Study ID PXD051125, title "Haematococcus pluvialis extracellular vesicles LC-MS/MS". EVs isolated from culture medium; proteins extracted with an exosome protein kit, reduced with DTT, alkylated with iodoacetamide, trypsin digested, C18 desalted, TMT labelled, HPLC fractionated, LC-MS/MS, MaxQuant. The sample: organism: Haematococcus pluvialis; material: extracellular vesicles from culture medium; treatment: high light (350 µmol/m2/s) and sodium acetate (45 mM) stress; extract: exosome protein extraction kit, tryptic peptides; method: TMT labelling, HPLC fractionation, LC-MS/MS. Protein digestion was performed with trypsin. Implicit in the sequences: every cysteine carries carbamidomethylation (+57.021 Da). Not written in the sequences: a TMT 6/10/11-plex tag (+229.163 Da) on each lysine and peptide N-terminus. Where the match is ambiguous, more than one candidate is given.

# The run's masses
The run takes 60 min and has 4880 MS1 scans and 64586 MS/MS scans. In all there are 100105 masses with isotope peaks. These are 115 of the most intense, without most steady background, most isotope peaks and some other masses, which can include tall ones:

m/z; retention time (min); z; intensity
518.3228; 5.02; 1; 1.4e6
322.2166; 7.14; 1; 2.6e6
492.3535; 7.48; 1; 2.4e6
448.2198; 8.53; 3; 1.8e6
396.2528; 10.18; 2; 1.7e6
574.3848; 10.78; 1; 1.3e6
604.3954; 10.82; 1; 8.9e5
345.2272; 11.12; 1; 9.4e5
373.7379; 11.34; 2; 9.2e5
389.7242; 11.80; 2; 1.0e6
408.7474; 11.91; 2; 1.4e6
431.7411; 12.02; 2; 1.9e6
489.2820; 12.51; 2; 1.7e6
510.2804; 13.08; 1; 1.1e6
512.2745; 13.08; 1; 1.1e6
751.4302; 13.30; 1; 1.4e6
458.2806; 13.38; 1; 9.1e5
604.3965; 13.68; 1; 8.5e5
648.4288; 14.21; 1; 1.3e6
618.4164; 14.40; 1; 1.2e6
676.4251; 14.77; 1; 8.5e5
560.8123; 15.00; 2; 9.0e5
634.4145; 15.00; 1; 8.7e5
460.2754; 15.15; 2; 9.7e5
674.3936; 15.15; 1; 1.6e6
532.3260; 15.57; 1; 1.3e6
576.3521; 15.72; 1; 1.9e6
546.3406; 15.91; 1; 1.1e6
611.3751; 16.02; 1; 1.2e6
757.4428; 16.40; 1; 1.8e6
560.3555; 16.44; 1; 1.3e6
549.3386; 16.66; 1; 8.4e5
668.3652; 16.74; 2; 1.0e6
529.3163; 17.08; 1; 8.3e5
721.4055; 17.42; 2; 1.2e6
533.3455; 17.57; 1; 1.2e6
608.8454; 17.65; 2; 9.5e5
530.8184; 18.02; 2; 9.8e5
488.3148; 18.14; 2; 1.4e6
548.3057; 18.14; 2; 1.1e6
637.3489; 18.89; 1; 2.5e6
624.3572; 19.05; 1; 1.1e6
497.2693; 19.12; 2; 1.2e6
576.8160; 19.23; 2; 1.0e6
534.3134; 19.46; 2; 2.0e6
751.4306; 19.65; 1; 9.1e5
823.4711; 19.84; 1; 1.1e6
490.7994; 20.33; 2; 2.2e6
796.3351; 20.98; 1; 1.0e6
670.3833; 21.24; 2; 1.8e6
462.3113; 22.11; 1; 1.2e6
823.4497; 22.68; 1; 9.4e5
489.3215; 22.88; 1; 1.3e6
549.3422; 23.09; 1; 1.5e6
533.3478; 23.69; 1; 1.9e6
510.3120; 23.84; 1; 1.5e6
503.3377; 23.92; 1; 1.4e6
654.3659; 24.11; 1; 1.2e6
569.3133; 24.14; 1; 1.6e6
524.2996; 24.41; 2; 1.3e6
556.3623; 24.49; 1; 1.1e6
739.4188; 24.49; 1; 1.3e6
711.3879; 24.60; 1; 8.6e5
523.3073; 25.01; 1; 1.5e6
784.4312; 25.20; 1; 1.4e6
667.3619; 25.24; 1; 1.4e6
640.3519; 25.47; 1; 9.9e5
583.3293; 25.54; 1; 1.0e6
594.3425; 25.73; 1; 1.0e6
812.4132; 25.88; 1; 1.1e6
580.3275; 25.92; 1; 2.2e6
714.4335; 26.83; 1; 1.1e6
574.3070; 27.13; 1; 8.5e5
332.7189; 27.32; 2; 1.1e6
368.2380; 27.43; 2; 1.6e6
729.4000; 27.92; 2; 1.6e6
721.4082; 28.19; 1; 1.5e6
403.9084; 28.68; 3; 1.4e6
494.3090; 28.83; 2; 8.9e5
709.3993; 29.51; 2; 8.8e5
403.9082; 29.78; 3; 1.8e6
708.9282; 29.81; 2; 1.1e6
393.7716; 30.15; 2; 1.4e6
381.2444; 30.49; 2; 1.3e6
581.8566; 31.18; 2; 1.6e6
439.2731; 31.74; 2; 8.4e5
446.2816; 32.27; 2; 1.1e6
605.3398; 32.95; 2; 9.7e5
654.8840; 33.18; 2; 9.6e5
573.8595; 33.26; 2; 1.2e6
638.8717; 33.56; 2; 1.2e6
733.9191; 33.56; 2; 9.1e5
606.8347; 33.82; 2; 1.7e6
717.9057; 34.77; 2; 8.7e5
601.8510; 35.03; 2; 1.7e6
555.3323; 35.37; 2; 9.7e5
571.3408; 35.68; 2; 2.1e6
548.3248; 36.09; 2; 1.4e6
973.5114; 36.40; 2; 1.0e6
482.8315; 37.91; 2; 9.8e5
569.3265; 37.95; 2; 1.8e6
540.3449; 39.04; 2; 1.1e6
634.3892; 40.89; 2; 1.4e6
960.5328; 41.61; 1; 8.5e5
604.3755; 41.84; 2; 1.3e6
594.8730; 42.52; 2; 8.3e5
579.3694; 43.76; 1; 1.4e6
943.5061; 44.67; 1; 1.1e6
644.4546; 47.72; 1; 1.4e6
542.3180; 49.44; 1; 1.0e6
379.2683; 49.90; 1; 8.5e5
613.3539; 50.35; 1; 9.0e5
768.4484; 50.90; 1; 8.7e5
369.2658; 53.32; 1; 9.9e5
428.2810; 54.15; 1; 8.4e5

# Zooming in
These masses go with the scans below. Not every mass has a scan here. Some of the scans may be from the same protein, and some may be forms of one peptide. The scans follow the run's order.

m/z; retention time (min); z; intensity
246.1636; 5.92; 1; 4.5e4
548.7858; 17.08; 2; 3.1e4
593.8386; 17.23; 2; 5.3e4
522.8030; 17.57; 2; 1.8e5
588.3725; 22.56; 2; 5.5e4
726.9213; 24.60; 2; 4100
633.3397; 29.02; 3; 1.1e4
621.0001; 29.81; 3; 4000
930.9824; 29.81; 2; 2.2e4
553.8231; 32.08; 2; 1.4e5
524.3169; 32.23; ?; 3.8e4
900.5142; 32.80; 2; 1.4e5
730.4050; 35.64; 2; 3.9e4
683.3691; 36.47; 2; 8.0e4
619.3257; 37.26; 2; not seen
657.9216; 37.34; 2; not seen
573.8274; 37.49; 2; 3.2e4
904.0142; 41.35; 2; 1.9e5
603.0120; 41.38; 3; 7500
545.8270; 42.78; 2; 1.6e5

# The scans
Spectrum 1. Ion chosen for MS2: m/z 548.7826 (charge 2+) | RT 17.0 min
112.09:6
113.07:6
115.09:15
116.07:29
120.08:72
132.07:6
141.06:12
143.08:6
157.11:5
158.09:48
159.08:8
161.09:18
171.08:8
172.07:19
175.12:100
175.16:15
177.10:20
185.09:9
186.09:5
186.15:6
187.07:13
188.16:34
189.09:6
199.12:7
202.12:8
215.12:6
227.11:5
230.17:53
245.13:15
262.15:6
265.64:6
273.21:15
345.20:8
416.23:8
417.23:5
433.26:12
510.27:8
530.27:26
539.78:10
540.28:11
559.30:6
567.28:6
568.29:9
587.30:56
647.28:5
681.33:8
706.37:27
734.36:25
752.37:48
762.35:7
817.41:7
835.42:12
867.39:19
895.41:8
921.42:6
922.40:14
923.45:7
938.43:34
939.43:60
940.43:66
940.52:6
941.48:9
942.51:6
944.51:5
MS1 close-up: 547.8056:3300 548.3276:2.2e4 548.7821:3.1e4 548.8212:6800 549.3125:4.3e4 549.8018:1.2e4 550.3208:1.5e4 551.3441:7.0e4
Peptide: DANGFTSR (99%)
Protein: VID27 domain-containing protein (HaLaN_27193, A0A6A0A823, Haematococcus lacustris)
Matched peaks: y1 = 175.12; y2 = 262.15; y4 = 510.27; y5 = 567.28; y6 = 681.33; y7 = 752.37; b1 = 345.20; b2 = 416.23; b3 = 530.27; b4 = 587.30; b5 = 734.36; b6 = 835.42; y1-18 = 157.11; y1-17 = 158.09; y2-17 = 245.13; b6-18 = 817.41; a4 = 559.30; a5 = 706.37; precursor-18^2+ = 539.78; precursor-17^2+ = 540.28; internal TS-28 = 161.09; internal TS-18 = 171.08; internal NG = 172.07; internal AN = 186.09; internal TS = 189.09; imm(R-17) = 112.09; imm(F) = 120.08; cleaved tag = 230.17

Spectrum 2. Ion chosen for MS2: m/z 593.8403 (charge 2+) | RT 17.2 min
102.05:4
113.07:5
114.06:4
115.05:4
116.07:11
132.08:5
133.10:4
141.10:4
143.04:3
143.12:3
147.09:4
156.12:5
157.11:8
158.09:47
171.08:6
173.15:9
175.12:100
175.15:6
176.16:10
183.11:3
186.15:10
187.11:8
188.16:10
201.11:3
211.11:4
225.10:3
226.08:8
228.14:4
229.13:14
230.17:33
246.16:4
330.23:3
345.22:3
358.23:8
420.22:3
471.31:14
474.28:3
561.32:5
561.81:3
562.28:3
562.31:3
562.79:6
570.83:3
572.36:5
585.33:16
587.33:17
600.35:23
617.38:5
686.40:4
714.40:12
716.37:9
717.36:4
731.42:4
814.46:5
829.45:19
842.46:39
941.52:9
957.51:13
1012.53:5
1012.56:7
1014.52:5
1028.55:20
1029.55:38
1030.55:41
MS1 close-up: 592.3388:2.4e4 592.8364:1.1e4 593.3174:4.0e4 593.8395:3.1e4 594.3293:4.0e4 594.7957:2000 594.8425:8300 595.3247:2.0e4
Peptide: QLENQVAR (99%)
Protein: Gamma-soluble NSF attachment protein (HaLaN_04261, A0A699YQY5, Haematococcus lacustris)
Matched peaks: y1 = 175.12; y2 = 246.16; y3 = 345.22; y5 = 587.33; y6 = 716.37; y7 = 829.45; b1 = 358.23; b2 = 471.31; b3 = 600.35; b4 = 714.40; b5 = 842.46; b6 = 941.52; b7 = 1012.56; y1-17 = 158.09; y2-17 = 229.13; a1 = 330.23; a3 = 572.36; a4 = 686.40; a5 = 814.46; precursor-17^2+ = 585.33; internal QV = 228.14; imm(E) = 102.05; cleaved tag = 230.17

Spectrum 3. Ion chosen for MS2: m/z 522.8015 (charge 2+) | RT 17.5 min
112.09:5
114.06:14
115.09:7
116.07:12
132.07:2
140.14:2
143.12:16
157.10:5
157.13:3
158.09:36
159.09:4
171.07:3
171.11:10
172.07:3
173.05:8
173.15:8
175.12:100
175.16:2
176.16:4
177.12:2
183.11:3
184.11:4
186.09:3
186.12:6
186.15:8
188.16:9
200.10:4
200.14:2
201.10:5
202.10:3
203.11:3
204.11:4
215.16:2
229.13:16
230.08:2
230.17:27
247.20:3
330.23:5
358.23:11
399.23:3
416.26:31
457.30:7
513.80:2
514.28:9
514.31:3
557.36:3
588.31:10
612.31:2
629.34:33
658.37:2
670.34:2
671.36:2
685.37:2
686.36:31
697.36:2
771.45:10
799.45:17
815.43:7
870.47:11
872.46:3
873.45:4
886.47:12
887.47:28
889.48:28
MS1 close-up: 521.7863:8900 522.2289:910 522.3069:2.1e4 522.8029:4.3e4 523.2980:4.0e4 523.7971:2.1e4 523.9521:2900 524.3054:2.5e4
Peptide: QVGDGIAR (99%)
Protein: ATP synthase subunit alpha, chloroplastic (atpA, A0A0S2IDE6, Haematococcus lacustris)
Matched peaks: y1 = 175.12; y4 = 416.26; y6 = 588.31; b1 = 358.23; b2 = 457.30; b3 = 514.31; b4 = 629.34; b5 = 686.36; b6 = 799.45; b7 = 870.47; y1-17 = 158.09; y2-17 = 229.13; y4-17 = 399.23; y7-17 = 670.34; b4-17 = 612.31; a1 = 330.23; a5 = 658.37; a6 = 771.45; precursor-18^2+ = 513.80; internal GI-28 = 143.12; internal GI = 171.11; internal GD = 173.05; internal GDG = 230.08; imm(R-17) = 112.09; cleaved tag = 230.17; y1-17 isotope = 159.09

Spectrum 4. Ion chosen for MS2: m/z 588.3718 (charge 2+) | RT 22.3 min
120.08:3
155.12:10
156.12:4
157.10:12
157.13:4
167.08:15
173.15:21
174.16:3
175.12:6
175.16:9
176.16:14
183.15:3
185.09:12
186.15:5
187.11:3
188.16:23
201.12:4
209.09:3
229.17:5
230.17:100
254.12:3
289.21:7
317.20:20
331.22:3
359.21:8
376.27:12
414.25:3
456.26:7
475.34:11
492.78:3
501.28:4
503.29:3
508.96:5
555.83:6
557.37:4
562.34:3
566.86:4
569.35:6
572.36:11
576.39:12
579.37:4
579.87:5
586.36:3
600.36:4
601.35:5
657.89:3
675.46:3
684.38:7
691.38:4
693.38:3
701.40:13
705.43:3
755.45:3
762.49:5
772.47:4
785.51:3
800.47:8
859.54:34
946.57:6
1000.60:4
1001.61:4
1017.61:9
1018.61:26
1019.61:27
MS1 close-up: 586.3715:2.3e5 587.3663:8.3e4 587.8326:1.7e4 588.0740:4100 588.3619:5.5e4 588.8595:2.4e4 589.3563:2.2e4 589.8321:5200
Peptide: SPSVTVK (99%)
Protein: GLTP domain-containing protein (HaLaN_00519, A0A699YG11, Haematococcus lacustris)
Matched peaks: y1 = 376.27; y2 = 475.34; y3 = 576.39; y4 = 675.46; y5 = 762.49; y6 = 859.54; b1 = 317.20; b2 = 414.25; b3 = 501.28; b4 = 600.36; b5 = 701.40; b6 = 800.47; a1 = 289.21; a4 = 572.36; a6 = 772.47; precursor-18^2+ = 579.37; precursor-17^2+ = 579.87; cleaved tag = 230.17

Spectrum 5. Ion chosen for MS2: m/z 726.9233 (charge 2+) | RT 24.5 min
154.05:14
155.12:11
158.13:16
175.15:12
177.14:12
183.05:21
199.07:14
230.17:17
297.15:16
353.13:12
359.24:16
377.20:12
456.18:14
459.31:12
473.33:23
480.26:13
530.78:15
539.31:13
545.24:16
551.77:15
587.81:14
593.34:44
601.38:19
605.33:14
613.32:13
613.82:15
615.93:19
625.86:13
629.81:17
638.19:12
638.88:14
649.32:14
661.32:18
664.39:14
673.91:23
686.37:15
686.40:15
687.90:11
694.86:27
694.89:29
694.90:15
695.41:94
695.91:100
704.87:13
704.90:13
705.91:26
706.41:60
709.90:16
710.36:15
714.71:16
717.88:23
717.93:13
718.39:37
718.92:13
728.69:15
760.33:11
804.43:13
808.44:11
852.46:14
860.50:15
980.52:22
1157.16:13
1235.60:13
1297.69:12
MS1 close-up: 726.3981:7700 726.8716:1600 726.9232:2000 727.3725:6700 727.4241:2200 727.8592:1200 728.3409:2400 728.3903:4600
Peptide: SYIATSQPK (90%)
Protein: ATP synthase subunit alpha, chloroplastic (atpA, A0A0S2IDE6, Haematococcus lacustris)
Matched peaks: y2 = 473.33; y3 = 601.38; y6 = 860.50; b2 = 480.26; b3 = 593.34; b4 = 664.39; b6 = 852.46; b7 = 980.52; y1-17 = 359.24; precursor-18^2+ = 717.93; cleaved tag = 230.17

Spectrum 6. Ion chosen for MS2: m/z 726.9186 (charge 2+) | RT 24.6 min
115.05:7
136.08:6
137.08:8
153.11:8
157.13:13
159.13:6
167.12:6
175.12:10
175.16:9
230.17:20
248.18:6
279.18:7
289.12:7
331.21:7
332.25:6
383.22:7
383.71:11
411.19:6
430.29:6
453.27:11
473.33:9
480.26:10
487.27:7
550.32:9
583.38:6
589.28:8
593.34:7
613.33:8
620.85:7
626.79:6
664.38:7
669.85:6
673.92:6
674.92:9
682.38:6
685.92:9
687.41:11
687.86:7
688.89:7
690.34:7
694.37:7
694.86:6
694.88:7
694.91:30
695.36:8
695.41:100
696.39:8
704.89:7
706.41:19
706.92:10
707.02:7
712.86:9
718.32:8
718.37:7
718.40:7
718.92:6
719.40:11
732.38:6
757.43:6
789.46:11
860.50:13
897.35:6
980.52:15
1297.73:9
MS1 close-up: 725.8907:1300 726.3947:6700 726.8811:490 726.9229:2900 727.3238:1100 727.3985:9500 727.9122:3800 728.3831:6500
The same precursor as scan 5 and at about the same time. Recurring here: that scan's b2, b3, b4, b7, y2 and y6.
Peptide: SYIATSQPK (90%)
Protein: ATP synthase subunit alpha, chloroplastic (atpA, A0A0S2IDE6, Haematococcus lacustris)
Matched peaks: y2 = 473.33; y5 = 789.46; y6 = 860.50; b2 = 480.26; b3 = 593.34; b4 = 664.38; b7 = 980.52; imm(Y) = 136.08; cleaved tag = 230.17

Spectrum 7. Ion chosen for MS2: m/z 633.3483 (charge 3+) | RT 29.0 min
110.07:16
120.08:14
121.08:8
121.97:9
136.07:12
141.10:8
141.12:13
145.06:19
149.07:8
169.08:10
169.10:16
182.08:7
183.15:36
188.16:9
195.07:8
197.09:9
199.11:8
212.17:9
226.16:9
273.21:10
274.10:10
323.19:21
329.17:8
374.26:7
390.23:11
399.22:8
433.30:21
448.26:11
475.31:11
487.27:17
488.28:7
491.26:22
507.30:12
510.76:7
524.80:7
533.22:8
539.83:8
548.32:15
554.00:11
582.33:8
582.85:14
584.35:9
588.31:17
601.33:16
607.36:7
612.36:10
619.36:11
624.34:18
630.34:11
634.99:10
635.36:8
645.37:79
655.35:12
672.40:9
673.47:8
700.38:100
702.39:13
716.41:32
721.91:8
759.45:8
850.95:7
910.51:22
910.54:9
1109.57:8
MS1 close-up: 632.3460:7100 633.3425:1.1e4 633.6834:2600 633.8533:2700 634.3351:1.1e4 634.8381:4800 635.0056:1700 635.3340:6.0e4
Peptide: AADVNPISGQAPDGK (99%)
Protein: SAP domain-containing protein (HaLaN_29199, A0A6A0ABY2, Haematococcus lacustris)
Matched peaks: y2 = 433.30; y3 = 548.32; y4 = 645.37; y4^2+ = 323.19; y5 = 716.41; b3 = 487.27; b5 = 700.38; b7 = 910.51

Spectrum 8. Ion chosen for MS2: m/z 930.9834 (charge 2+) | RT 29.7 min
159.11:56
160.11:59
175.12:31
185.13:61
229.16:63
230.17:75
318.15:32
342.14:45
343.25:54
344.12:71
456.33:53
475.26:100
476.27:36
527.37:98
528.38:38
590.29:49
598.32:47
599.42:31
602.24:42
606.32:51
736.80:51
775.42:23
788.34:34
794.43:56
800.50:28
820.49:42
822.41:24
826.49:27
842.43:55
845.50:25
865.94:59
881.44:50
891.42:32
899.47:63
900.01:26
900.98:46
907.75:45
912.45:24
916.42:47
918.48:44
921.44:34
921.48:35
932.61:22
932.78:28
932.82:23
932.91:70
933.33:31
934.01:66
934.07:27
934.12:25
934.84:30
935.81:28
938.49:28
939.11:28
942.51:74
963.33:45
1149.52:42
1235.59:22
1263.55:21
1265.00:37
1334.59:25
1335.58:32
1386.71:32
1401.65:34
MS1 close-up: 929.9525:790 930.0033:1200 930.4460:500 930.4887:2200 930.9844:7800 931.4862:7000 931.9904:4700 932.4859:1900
Peptide: LLAAGGGGDVSGSDNSVR (99%)
Protein: Uncharacterized protein (HaLaN_11948, A0A699Z990, Haematococcus lacustris)
Matched peaks: y1 = 175.12; y4 = 475.26; y5 = 590.29; y12 = 1149.52; y14 = 1263.55; y15 = 1334.59; b1 = 343.25; b2 = 456.33; b3 = 527.37; b8 = 826.49; b14 = 1386.71; cleaved tag = 230.17

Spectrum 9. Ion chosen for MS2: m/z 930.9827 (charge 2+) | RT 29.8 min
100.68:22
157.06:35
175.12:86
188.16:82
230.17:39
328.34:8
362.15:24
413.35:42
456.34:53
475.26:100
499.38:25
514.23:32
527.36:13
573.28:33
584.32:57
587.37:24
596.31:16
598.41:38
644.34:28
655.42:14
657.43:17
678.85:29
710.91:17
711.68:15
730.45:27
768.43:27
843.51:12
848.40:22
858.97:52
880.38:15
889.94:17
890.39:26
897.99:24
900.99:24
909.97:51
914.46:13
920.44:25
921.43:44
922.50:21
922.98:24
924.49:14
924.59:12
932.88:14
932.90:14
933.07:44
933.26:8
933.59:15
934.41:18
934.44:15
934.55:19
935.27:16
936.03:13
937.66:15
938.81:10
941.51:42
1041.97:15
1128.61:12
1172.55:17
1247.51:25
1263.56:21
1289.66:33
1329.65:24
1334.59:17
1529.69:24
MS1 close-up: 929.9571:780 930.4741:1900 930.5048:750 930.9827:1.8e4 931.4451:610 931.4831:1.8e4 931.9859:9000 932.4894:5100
Same precursor as scan 8 and at about the same time. Recurring here: scan 8's b2, y1, y4, y14 and y15.
Peptide: LLAAGGGGDVSGSDNSVR (90%)
Protein: Uncharacterized protein (HaLaN_11948, A0A699Z990, Haematococcus lacustris)
Matched peaks: y1 = 175.12; y4 = 475.26; y9 = 920.44; y14 = 1263.56; y15 = 1334.59; b2 = 456.34; b4 = 598.41; b5 = 655.42; b9 = 941.51; a3 = 499.38; cleaved tag = 230.17

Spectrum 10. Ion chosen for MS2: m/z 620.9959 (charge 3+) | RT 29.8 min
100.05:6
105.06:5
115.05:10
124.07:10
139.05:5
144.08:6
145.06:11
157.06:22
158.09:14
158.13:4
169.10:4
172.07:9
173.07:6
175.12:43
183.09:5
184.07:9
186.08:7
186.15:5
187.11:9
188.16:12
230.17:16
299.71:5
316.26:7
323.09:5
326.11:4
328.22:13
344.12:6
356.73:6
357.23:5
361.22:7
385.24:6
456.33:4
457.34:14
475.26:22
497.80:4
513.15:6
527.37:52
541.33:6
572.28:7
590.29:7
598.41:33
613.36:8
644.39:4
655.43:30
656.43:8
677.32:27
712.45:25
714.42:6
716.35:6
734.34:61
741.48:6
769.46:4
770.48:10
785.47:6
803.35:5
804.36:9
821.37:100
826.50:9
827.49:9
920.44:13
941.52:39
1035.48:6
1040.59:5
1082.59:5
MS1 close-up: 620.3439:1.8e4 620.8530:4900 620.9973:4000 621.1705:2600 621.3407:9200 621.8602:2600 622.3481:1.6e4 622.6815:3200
The same neutral mass as scan 8, at another charge and at about the same time. The peaks in common include that scan's b3, b8, y1, y4 and y5.
Peptide: LLAAGGGGDVSGSDNSVR (90%)
Protein: Uncharacterized protein (HaLaN_11948, A0A699Z990, Haematococcus lacustris)
Matched peaks: y1 = 175.12; y3 = 361.22; y4 = 475.26; y5 = 590.29; y6 = 677.32; y7 = 734.34; y8 = 821.37; y9 = 920.44; y10 = 1035.48; b3 = 527.37; b4 = 598.41; b5 = 655.43; b6 = 712.45; b7 = 769.46; b8 = 826.50; b9 = 941.52; b10 = 1040.59; y1-17 = 158.09; y5-18 = 572.28; y7-18 = 716.35; y8-18 = 803.35; y8-17 = 804.36; a7 = 741.48; internal GG = 115.05; internal SG = 145.06; internal VS-18 = 169.10; internal AGG = 186.08; internal VS = 187.11; cleaved tag = 230.17; b8 isotope = 827.49

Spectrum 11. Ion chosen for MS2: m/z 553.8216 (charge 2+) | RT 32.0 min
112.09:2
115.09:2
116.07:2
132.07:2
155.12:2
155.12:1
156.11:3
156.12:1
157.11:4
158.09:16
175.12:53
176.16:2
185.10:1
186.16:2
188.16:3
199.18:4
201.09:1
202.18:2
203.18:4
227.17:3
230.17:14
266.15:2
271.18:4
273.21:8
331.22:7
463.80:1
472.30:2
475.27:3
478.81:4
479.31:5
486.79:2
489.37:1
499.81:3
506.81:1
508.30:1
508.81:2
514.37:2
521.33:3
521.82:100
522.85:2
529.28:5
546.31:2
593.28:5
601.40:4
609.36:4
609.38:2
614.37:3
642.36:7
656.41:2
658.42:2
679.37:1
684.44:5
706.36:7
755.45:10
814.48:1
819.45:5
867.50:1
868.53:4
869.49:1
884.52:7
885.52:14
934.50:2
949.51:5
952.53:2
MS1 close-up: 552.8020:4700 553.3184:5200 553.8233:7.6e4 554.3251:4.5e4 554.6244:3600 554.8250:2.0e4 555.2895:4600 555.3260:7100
Peptide: EM(+15.99)SLLLR (99%)
Protein: ATP synthase subunit alpha, chloroplastic (atpA, A0A0S2IDE6, Haematococcus lacustris)
Matched peaks: y1 = 175.12; y4 = 514.37; y5 = 601.40; b3 = 593.28; b4 = 706.36; b5 = 819.45; y1-18 = 157.11; y1-17 = 158.09; y2-17 = 271.18; y6-64 = 684.44; b3-64 = 529.28; b4-64 = 642.36; b5-64 = 755.45; b6-64 = 868.53; a1 = 331.22; precursor-64^2+ = 521.82; imm(R-17) = 112.09; cleaved tag = 230.17

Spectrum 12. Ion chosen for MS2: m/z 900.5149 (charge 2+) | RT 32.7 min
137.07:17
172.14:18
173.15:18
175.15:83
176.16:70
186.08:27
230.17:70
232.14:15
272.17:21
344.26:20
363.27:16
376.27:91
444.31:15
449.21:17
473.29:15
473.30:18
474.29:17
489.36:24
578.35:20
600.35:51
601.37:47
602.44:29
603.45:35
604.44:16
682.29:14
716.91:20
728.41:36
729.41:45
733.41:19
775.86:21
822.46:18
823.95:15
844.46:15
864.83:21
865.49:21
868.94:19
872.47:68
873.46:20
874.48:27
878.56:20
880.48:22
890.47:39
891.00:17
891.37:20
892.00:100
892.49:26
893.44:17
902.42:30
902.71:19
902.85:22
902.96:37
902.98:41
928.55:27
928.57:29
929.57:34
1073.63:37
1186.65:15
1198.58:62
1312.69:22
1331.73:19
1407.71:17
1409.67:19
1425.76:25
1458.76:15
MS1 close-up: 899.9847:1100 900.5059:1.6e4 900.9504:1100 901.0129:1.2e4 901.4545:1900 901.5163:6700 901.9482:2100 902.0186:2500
Peptide: IEQQGSPNDIIK (99%)
Protein: CysA-like protein (HaLaN_18521, A0A699ZS69, Haematococcus lacustris)
Matched peaks: y1 = 376.27; y2 = 489.36; y3 = 602.44; y6 = 928.57; b3 = 600.35; b4 = 728.41; b6 = 872.47; b9 = 1198.58; b11-17 = 1407.71; a2 = 444.31; precursor-17^2+ = 892.00; cleaved tag = 230.17

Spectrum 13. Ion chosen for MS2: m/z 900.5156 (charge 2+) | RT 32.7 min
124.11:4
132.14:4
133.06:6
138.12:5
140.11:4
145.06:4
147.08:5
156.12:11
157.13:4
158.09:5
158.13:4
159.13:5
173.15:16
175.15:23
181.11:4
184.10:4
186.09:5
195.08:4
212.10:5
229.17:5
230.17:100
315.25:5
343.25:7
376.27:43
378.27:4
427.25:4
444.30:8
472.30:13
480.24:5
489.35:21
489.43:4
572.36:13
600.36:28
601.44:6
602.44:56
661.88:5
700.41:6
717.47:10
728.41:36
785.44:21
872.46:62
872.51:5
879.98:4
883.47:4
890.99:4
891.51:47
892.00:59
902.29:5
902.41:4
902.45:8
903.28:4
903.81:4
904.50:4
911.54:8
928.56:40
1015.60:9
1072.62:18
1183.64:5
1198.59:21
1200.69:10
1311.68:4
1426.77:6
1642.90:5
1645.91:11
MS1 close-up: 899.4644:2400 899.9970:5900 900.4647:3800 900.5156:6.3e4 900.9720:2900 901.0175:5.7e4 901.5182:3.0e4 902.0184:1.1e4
Same precursor as scan 12 and at about the same time. The peaks in common include that scan's b3, b4, b6, b9, y1, y2, y3 and y6.
Peptide: IEQQGSPNDIIK (99%)
Protein: CysA-like protein (HaLaN_18521, A0A699ZS69, Haematococcus lacustris)
Matched peaks: y1 = 376.27; y2 = 489.35; y3 = 602.44; y4 = 717.47; y6 = 928.56; y7 = 1015.60; y8 = 1072.62; y9 = 1200.69; b1 = 343.25; b2 = 472.30; b3 = 600.36; b4 = 728.41; b5 = 785.44; b6 = 872.46; b9 = 1198.59; b10 = 1311.68; y6-17 = 911.54; y9-17 = 1183.64; a2 = 444.30; a3 = 572.36; precursor-18^2+ = 891.51; precursor-17^2+ = 892.00; internal QG-28 = 158.09; internal QG = 186.09; internal PN = 212.10; cleaved tag = 230.17

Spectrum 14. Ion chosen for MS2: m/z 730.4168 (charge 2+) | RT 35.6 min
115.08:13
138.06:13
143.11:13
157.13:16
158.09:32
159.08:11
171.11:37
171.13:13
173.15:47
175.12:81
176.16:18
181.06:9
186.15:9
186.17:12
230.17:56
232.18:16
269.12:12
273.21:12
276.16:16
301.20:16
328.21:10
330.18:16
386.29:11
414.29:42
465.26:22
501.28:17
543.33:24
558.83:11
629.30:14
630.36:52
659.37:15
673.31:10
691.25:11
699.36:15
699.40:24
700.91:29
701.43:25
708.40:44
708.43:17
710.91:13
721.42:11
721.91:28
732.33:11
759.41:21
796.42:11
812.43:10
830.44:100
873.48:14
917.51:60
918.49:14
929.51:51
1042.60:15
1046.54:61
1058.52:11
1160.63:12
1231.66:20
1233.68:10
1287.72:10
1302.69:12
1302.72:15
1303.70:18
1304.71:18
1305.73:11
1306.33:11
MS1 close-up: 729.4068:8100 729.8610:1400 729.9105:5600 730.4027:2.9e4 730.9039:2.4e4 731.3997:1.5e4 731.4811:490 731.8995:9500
Peptide: AIESMAPGIVSR (90%)
Protein: ATP synthase subunit alpha, chloroplastic (atpA, A0A0S2IDE6, Haematococcus lacustris)
Matched peaks: y1 = 175.12; y7 = 699.40; y8 = 830.44; y9 = 917.51; y10 = 1046.54; b1 = 301.20; b2 = 414.29; b3 = 543.33; b4 = 630.36; b7 = 929.51; y1-17 = 158.09; y8-18 = 812.43; a1 = 273.21; a2 = 386.29; precursor-18^2+ = 721.42; internal GI = 171.11; cleaved tag = 230.17

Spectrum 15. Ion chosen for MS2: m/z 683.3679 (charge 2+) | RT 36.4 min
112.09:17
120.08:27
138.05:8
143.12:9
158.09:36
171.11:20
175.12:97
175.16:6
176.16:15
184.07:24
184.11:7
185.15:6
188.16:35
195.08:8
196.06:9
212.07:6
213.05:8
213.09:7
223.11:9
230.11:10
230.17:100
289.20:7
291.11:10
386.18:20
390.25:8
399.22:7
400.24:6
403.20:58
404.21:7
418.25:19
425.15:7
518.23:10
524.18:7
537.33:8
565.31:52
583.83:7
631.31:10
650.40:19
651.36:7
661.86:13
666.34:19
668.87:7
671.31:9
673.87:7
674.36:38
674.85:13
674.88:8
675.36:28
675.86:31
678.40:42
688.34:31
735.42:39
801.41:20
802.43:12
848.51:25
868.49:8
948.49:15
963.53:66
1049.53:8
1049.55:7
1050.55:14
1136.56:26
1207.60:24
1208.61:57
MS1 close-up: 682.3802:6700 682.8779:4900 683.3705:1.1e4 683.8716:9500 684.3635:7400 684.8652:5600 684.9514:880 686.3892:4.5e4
Peptide: STFLGLDNNR (99%)
Protein: VID27 domain-containing protein (HaLaN_27193, A0A6A0A823, Haematococcus lacustris)
Matched peaks: y1 = 175.12; y3 = 403.20; y4 = 518.23; y5 = 631.31; y6 = 688.34; y7 = 801.41; y8 = 948.49; y9 = 1049.53; b2 = 418.25; b3 = 565.31; b4 = 678.40; b5 = 735.42; b6 = 848.51; b7 = 963.53; y1-17 = 158.09; y3-17 = 386.18; y6-17 = 671.31; b2-18 = 400.24; a1 = 289.20; a2 = 390.25; a3 = 537.33; a4 = 650.40; precursor-18^2+ = 674.36; precursor-17^2+ = 674.85; internal LG-28 = 143.12; internal LG = 171.11; internal LGLD = 399.22; imm(R-17) = 112.09; imm(F) = 120.08; cleaved tag = 230.17

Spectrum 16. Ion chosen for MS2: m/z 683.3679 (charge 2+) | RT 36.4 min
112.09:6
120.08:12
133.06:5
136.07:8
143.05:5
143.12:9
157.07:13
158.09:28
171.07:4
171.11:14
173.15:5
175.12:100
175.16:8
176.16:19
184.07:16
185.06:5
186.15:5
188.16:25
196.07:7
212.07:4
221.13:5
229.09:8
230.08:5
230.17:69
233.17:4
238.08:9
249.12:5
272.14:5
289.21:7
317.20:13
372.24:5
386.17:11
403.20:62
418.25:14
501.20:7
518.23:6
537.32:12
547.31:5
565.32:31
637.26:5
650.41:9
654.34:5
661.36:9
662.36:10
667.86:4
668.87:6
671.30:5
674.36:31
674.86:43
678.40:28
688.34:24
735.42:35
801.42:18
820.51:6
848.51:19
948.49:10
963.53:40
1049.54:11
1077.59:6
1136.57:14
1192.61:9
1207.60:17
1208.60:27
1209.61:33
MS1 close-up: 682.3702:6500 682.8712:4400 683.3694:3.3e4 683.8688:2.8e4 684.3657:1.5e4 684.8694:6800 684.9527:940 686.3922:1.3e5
The same precursor as scan 15 and at about the same time. Recurring here: scan 15's b7, y1, y3, y4, y6, y7, y8 and y9.
Peptide: STFLGLDNNR (99%)
Protein: VID27 domain-containing protein (HaLaN_27193, A0A6A0A823, Haematococcus lacustris)
Matched peaks: y1 = 175.12; y3 = 403.20; y4 = 518.23; y6 = 688.34; y7 = 801.42; y8 = 948.49; y9 = 1049.54; b1 = 317.20; b2 = 418.25; b3 = 565.32; b4 = 678.40; b5 = 735.42; b6 = 848.51; b7 = 963.53; y1-17 = 158.09; y2-17 = 272.14; y3-17 = 386.17; y4-17 = 501.20; y6-17 = 671.30; b3-18 = 547.31; a1 = 289.21; a3 = 537.32; a4 = 650.41; a6 = 820.51; precursor-18^2+ = 674.36; internal LG-28 = 143.12; internal LG = 171.11; internal TF-28 = 221.13; internal NN = 229.09; internal DN = 230.08; internal TF = 249.12; imm(R-17) = 112.09; imm(F) = 120.08; cleaved tag = 230.17; precursor-18^2+ isotope = 674.86

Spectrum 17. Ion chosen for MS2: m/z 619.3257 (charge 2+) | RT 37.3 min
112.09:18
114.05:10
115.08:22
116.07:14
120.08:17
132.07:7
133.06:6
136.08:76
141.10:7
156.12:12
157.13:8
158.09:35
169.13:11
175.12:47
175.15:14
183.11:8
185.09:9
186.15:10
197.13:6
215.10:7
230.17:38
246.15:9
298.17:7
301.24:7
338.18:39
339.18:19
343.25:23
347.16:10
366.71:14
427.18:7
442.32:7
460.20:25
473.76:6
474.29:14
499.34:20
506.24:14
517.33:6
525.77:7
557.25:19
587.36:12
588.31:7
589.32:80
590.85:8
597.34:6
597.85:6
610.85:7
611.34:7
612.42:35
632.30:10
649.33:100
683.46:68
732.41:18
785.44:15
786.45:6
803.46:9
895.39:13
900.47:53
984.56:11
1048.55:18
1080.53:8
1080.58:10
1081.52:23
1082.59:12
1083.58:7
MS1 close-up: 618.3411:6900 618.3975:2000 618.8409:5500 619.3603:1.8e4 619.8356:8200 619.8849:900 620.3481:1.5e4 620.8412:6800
Peptide: IMDPVDYR (95%)
Protein: Uncharacterized protein (HaLaN_06037, A0A699YSF4, Haematococcus lacustris)
Matched peaks: y1 = 175.12; y2 = 338.18; y5 = 649.33; y7 = 895.39; b1 = 343.25; b2 = 474.29; b3 = 589.32; b5 = 785.44; b6 = 900.47; y1-17 = 158.09; y5-17 = 632.30; internal PV-28 = 169.13; internal PV = 197.13; internal VD = 215.10; imm(R-17) = 112.09; imm(Y) = 136.08; cleaved tag = 230.17

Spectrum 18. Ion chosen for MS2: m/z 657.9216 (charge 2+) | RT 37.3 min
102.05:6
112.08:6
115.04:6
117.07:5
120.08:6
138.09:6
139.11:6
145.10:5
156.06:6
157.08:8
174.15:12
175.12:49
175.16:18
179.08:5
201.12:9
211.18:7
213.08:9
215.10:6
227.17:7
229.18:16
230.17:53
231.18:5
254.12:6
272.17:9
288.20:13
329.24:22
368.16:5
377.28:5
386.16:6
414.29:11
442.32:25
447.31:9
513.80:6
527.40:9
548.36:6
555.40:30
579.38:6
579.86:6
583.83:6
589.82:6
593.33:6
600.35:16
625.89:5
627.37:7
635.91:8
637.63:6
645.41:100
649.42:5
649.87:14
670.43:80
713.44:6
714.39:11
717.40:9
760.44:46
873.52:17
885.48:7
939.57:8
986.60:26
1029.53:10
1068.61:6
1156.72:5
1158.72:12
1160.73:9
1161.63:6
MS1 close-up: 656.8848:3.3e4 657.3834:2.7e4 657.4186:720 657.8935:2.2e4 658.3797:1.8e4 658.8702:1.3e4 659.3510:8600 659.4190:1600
Peptide: VLIDPTAK (99%)
Protein: mannose-1-phosphate guanylyltransferase (HaLaN_00093, A0A699YF52, Haematococcus lacustris)
Matched peaks: y2 = 447.31; y3 = 548.36; y4 = 645.41; y5 = 760.44; y6 = 873.52; y7 = 986.60; b1 = 329.24; b2 = 442.32; b3 = 555.40; b4 = 670.43; b7 = 939.57; a3 = 527.40; cleaved tag = 230.17

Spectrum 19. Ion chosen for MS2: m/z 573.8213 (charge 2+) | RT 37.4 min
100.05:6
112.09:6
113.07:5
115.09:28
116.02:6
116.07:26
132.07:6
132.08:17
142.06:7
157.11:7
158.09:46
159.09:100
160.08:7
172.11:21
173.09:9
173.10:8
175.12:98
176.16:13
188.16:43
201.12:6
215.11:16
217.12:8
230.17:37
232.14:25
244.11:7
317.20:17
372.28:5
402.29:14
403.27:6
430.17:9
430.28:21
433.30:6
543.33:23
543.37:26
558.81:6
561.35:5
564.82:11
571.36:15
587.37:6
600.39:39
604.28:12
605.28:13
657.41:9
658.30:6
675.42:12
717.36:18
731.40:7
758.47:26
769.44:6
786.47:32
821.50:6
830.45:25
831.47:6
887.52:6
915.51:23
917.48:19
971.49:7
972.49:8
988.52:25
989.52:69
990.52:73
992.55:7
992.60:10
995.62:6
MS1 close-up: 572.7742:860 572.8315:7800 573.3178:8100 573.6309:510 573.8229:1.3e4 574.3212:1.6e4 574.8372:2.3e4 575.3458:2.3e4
Peptide: SIIGWEGR (90%)
Protein: mannose-1-phosphate guanylyltransferase (HaLaN_00093, A0A699YF52, Haematococcus lacustris)
Matched peaks: y1 = 175.12; y2 = 232.14; y5 = 604.28; y6 = 717.36; y7 = 830.45; b1 = 317.20; b2 = 430.28; b3 = 543.37; b4 = 600.39; b5 = 786.47; b6 = 915.51; y1-18 = 157.11; y1-17 = 158.09; y2-17 = 215.11; a2 = 402.29; a5 = 758.47; a6 = 887.52; precursor-18^2+ = 564.82; internal GW = 244.11; internal GWEG = 430.17; imm(R-17) = 112.09; imm(W) = 159.09; cleaved tag = 230.17

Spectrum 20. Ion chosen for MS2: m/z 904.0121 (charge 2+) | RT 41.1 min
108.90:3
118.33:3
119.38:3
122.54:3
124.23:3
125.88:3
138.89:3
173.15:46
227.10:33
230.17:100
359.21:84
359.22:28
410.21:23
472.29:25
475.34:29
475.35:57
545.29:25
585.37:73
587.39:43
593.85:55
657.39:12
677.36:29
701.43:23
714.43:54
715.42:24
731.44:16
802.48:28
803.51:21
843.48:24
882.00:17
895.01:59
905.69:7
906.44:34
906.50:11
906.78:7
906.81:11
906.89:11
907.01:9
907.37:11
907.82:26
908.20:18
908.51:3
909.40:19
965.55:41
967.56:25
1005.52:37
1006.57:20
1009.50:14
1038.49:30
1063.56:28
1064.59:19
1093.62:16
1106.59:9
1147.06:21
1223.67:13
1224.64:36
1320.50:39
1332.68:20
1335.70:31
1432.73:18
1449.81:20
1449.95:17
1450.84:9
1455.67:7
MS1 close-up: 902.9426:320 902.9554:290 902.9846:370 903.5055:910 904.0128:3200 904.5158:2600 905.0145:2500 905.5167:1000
Peptide: ELIEQYTPEVK (99%)
Protein: ATP synthase subunit alpha, chloroplastic (atpA, A0A0S2IDE6, Haematococcus lacustris)
Matched peaks: y2 = 475.35; y4 = 701.43; y5 = 802.48; y6 = 965.55; y7 = 1093.62; y9 = 1335.70; b1 = 359.21; b2 = 472.29; b3 = 585.37; b4 = 714.43; b6 = 1005.52; b7 = 1106.59; b9 = 1332.68; precursor-18^2+ = 895.01; cleaved tag = 230.17

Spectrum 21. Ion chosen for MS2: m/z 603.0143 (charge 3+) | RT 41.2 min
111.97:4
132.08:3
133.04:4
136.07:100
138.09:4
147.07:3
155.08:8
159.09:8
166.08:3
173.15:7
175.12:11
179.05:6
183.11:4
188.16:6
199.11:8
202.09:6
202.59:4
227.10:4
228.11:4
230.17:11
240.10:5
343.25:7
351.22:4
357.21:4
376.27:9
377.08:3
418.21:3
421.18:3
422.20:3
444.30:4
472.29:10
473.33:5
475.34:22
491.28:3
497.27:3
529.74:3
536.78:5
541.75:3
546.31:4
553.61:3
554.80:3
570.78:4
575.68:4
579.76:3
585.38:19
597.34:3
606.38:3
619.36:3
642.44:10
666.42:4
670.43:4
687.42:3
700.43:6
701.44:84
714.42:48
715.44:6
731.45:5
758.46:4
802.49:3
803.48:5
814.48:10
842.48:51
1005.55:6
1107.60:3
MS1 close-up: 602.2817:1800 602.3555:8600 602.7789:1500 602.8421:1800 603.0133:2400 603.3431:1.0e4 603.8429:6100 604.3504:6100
Same neutral mass as scan 20, at another charge and at about the same time. The peaks in common include that scan's b2, b3, b4, y2, y4 and y5.
Peptide: ELIEQYTPEVK (98%)
Protein: ATP synthase subunit alpha, chloroplastic (atpA, A0A0S2IDE6, Haematococcus lacustris)
Matched peaks: y1 = 376.27; y2 = 475.34; y4 = 701.44; y4^2+ = 351.22; y5 = 802.49; b2 = 472.29; b3 = 585.38; b4 = 714.42; b5 = 842.48; b6 = 1005.55; a2 = 444.30; a5 = 814.48; precursor-17^3+ = 597.34; internal TP = 199.11; internal PE = 227.10; imm(Y) = 136.07

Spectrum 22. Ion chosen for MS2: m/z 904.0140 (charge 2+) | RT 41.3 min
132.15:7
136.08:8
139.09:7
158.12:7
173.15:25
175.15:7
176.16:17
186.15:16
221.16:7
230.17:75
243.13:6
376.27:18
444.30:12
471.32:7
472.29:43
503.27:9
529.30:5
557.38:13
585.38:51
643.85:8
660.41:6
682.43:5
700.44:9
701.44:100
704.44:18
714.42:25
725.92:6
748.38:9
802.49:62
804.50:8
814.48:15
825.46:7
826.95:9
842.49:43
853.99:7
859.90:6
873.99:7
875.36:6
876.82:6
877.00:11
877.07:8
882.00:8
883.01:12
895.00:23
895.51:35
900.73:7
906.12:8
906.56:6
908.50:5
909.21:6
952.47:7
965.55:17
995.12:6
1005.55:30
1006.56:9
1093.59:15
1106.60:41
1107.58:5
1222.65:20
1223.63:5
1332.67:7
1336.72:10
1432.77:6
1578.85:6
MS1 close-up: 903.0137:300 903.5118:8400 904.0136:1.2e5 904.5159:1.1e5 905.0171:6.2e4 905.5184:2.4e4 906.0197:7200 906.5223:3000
The same precursor as scan 20 and at about the same time. The peaks in common include scan 20's b2, b3, b4, b7, b9, y4, y5 and y6.
Peptide: ELIEQYTPEVK (99%)
Protein: ATP synthase subunit alpha, chloroplastic (atpA, A0A0S2IDE6, Haematococcus lacustris)
Matched peaks: y1 = 376.27; y4 = 701.44; y5 = 802.49; y6 = 965.55; y7 = 1093.59; y8 = 1222.65; b2 = 472.29; b3 = 585.38; b4 = 714.42; b5 = 842.49; b6 = 1005.55; b7 = 1106.60; b9 = 1332.67; b5-17 = 825.46; a2 = 444.30; a3 = 557.38; a5 = 814.48; precursor-18^2+ = 895.00; precursor-17^2+ = 895.51; internal IE = 243.13; imm(Y) = 136.08; cleaved tag = 230.17

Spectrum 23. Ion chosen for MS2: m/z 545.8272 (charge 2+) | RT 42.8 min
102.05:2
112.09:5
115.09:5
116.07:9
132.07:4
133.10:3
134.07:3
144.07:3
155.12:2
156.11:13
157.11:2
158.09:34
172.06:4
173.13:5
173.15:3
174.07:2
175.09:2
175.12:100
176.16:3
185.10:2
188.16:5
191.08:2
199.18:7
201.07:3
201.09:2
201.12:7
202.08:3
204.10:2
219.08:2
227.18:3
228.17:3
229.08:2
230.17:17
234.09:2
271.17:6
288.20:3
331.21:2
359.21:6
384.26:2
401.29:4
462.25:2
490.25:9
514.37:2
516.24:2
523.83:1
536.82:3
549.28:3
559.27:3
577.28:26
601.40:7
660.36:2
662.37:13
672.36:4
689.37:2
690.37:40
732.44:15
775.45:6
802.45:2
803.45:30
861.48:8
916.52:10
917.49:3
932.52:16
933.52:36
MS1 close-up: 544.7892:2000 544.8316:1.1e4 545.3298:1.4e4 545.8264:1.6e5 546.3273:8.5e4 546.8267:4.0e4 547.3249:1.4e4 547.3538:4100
Compared with scan 11, this peptide measures about 15.99 Da lighter. Shared peaks include scan 11's y1, y4 and y5. Shifted by that mass: that scan's b3 to 577.28, b4 to 690.37, b5 to 803.45.
Peptide: EMSLLLR (99%)
Protein: ATP synthase subunit alpha, chloroplastic (atpA, A0A0S2IDE6, Haematococcus lacustris)
Matched peaks: y1 = 175.12; y2 = 288.20; y3 = 401.29; y4 = 514.37; y5 = 601.40; y6 = 732.44; b1 = 359.21; b2 = 490.25; b3 = 577.28; b4 = 690.37; b5 = 803.45; y1-18 = 157.11; y1-17 = 158.09; y2-17 = 271.17; y3-17 = 384.26; b3-18 = 559.27; b4-18 = 672.36; a1 = 331.21; a2 = 462.25; a3 = 549.28; a4 = 662.37; a5 = 775.45; precursor-18^2+ = 536.82; internal SL-28 = 173.13; internal MS-28 = 191.08; internal MS-18 = 201.07; internal SL = 201.12; internal MS = 219.08; imm(E) = 102.05; imm(R-17) = 112.09; cleaved tag = 230.17

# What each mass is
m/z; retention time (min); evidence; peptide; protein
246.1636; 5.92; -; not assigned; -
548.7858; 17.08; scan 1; DANGFTSR; VID27 domain-containing protein (A0A6A0A823)
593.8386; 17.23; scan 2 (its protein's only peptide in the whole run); QLENQVAR; Gamma-soluble NSF attachment protein (A0A699YQY5) (rests on one peptide)
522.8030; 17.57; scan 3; QVGDGIAR; atpA
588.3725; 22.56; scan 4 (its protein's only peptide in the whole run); SPSVTVK; GLTP domain-containing protein (A0A699YG11) (rests on one peptide)
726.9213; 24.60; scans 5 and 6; SYIATSQPK; atpA
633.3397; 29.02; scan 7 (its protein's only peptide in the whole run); AADVNPISGQAPDGK; SAP domain-containing protein (A0A6A0ABY2) (rests on one peptide)
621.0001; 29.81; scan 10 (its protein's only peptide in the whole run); LLAAGGGGDVSGSDNSVR; Uncharacterized protein (A0A699Z990) (rests on one peptide)
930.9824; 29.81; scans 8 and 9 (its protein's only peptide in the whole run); LLAAGGGGDVSGSDNSVR; Uncharacterized protein (A0A699Z990) (rests on one peptide)
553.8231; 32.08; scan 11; EM(+15.99)SLLLR; atpA
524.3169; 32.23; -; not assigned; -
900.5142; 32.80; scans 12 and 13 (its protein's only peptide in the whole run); IEQQGSPNDIIK; CysA-like protein (A0A699ZS69) (rests on one peptide)
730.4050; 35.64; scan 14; AIESMAPGIVSR; atpA
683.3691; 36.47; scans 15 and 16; STFLGLDNNR; VID27 domain-containing protein (A0A6A0A823)
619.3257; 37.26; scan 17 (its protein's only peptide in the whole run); IMDPVDYR; Uncharacterized protein (A0A699YSF4) (rests on one peptide)
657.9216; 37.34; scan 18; VLIDPTAK; mannose-1-phosphate guanylyltransferase (A0A699YF52)
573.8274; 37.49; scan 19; SIIGWEGR; mannose-1-phosphate guanylyltransferase (A0A699YF52)
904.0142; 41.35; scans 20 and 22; ELIEQYTPEVK; atpA
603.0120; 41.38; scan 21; ELIEQYTPEVK; atpA
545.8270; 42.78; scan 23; EMSLLLR; atpA

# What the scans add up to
- Scans 1, 15 and 16: 2 peptides of VID27 domain-containing protein (HaLaN_27193, A0A6A0A823, Haematococcus lacustris). These scans cover residues 98-107 and 217-224 of its 345 residues.
- Scans 3, 5, 6, 11, 14, 20, 21, 22 and 23: 5 peptides of ATP synthase subunit alpha, chloroplastic (atpA, A0A0S2IDE6, Haematococcus lacustris). These scans cover residues 15-25, 34-41, 129-140, 273-279 and 463-471 of its 505 residues.
- Scans 18 and 19: 2 peptides of mannose-1-phosphate guanylyltransferase (HaLaN_00093, A0A699YF52, Haematococcus lacustris). These scans cover residues 259-266 and 298-305 of its 352 residues.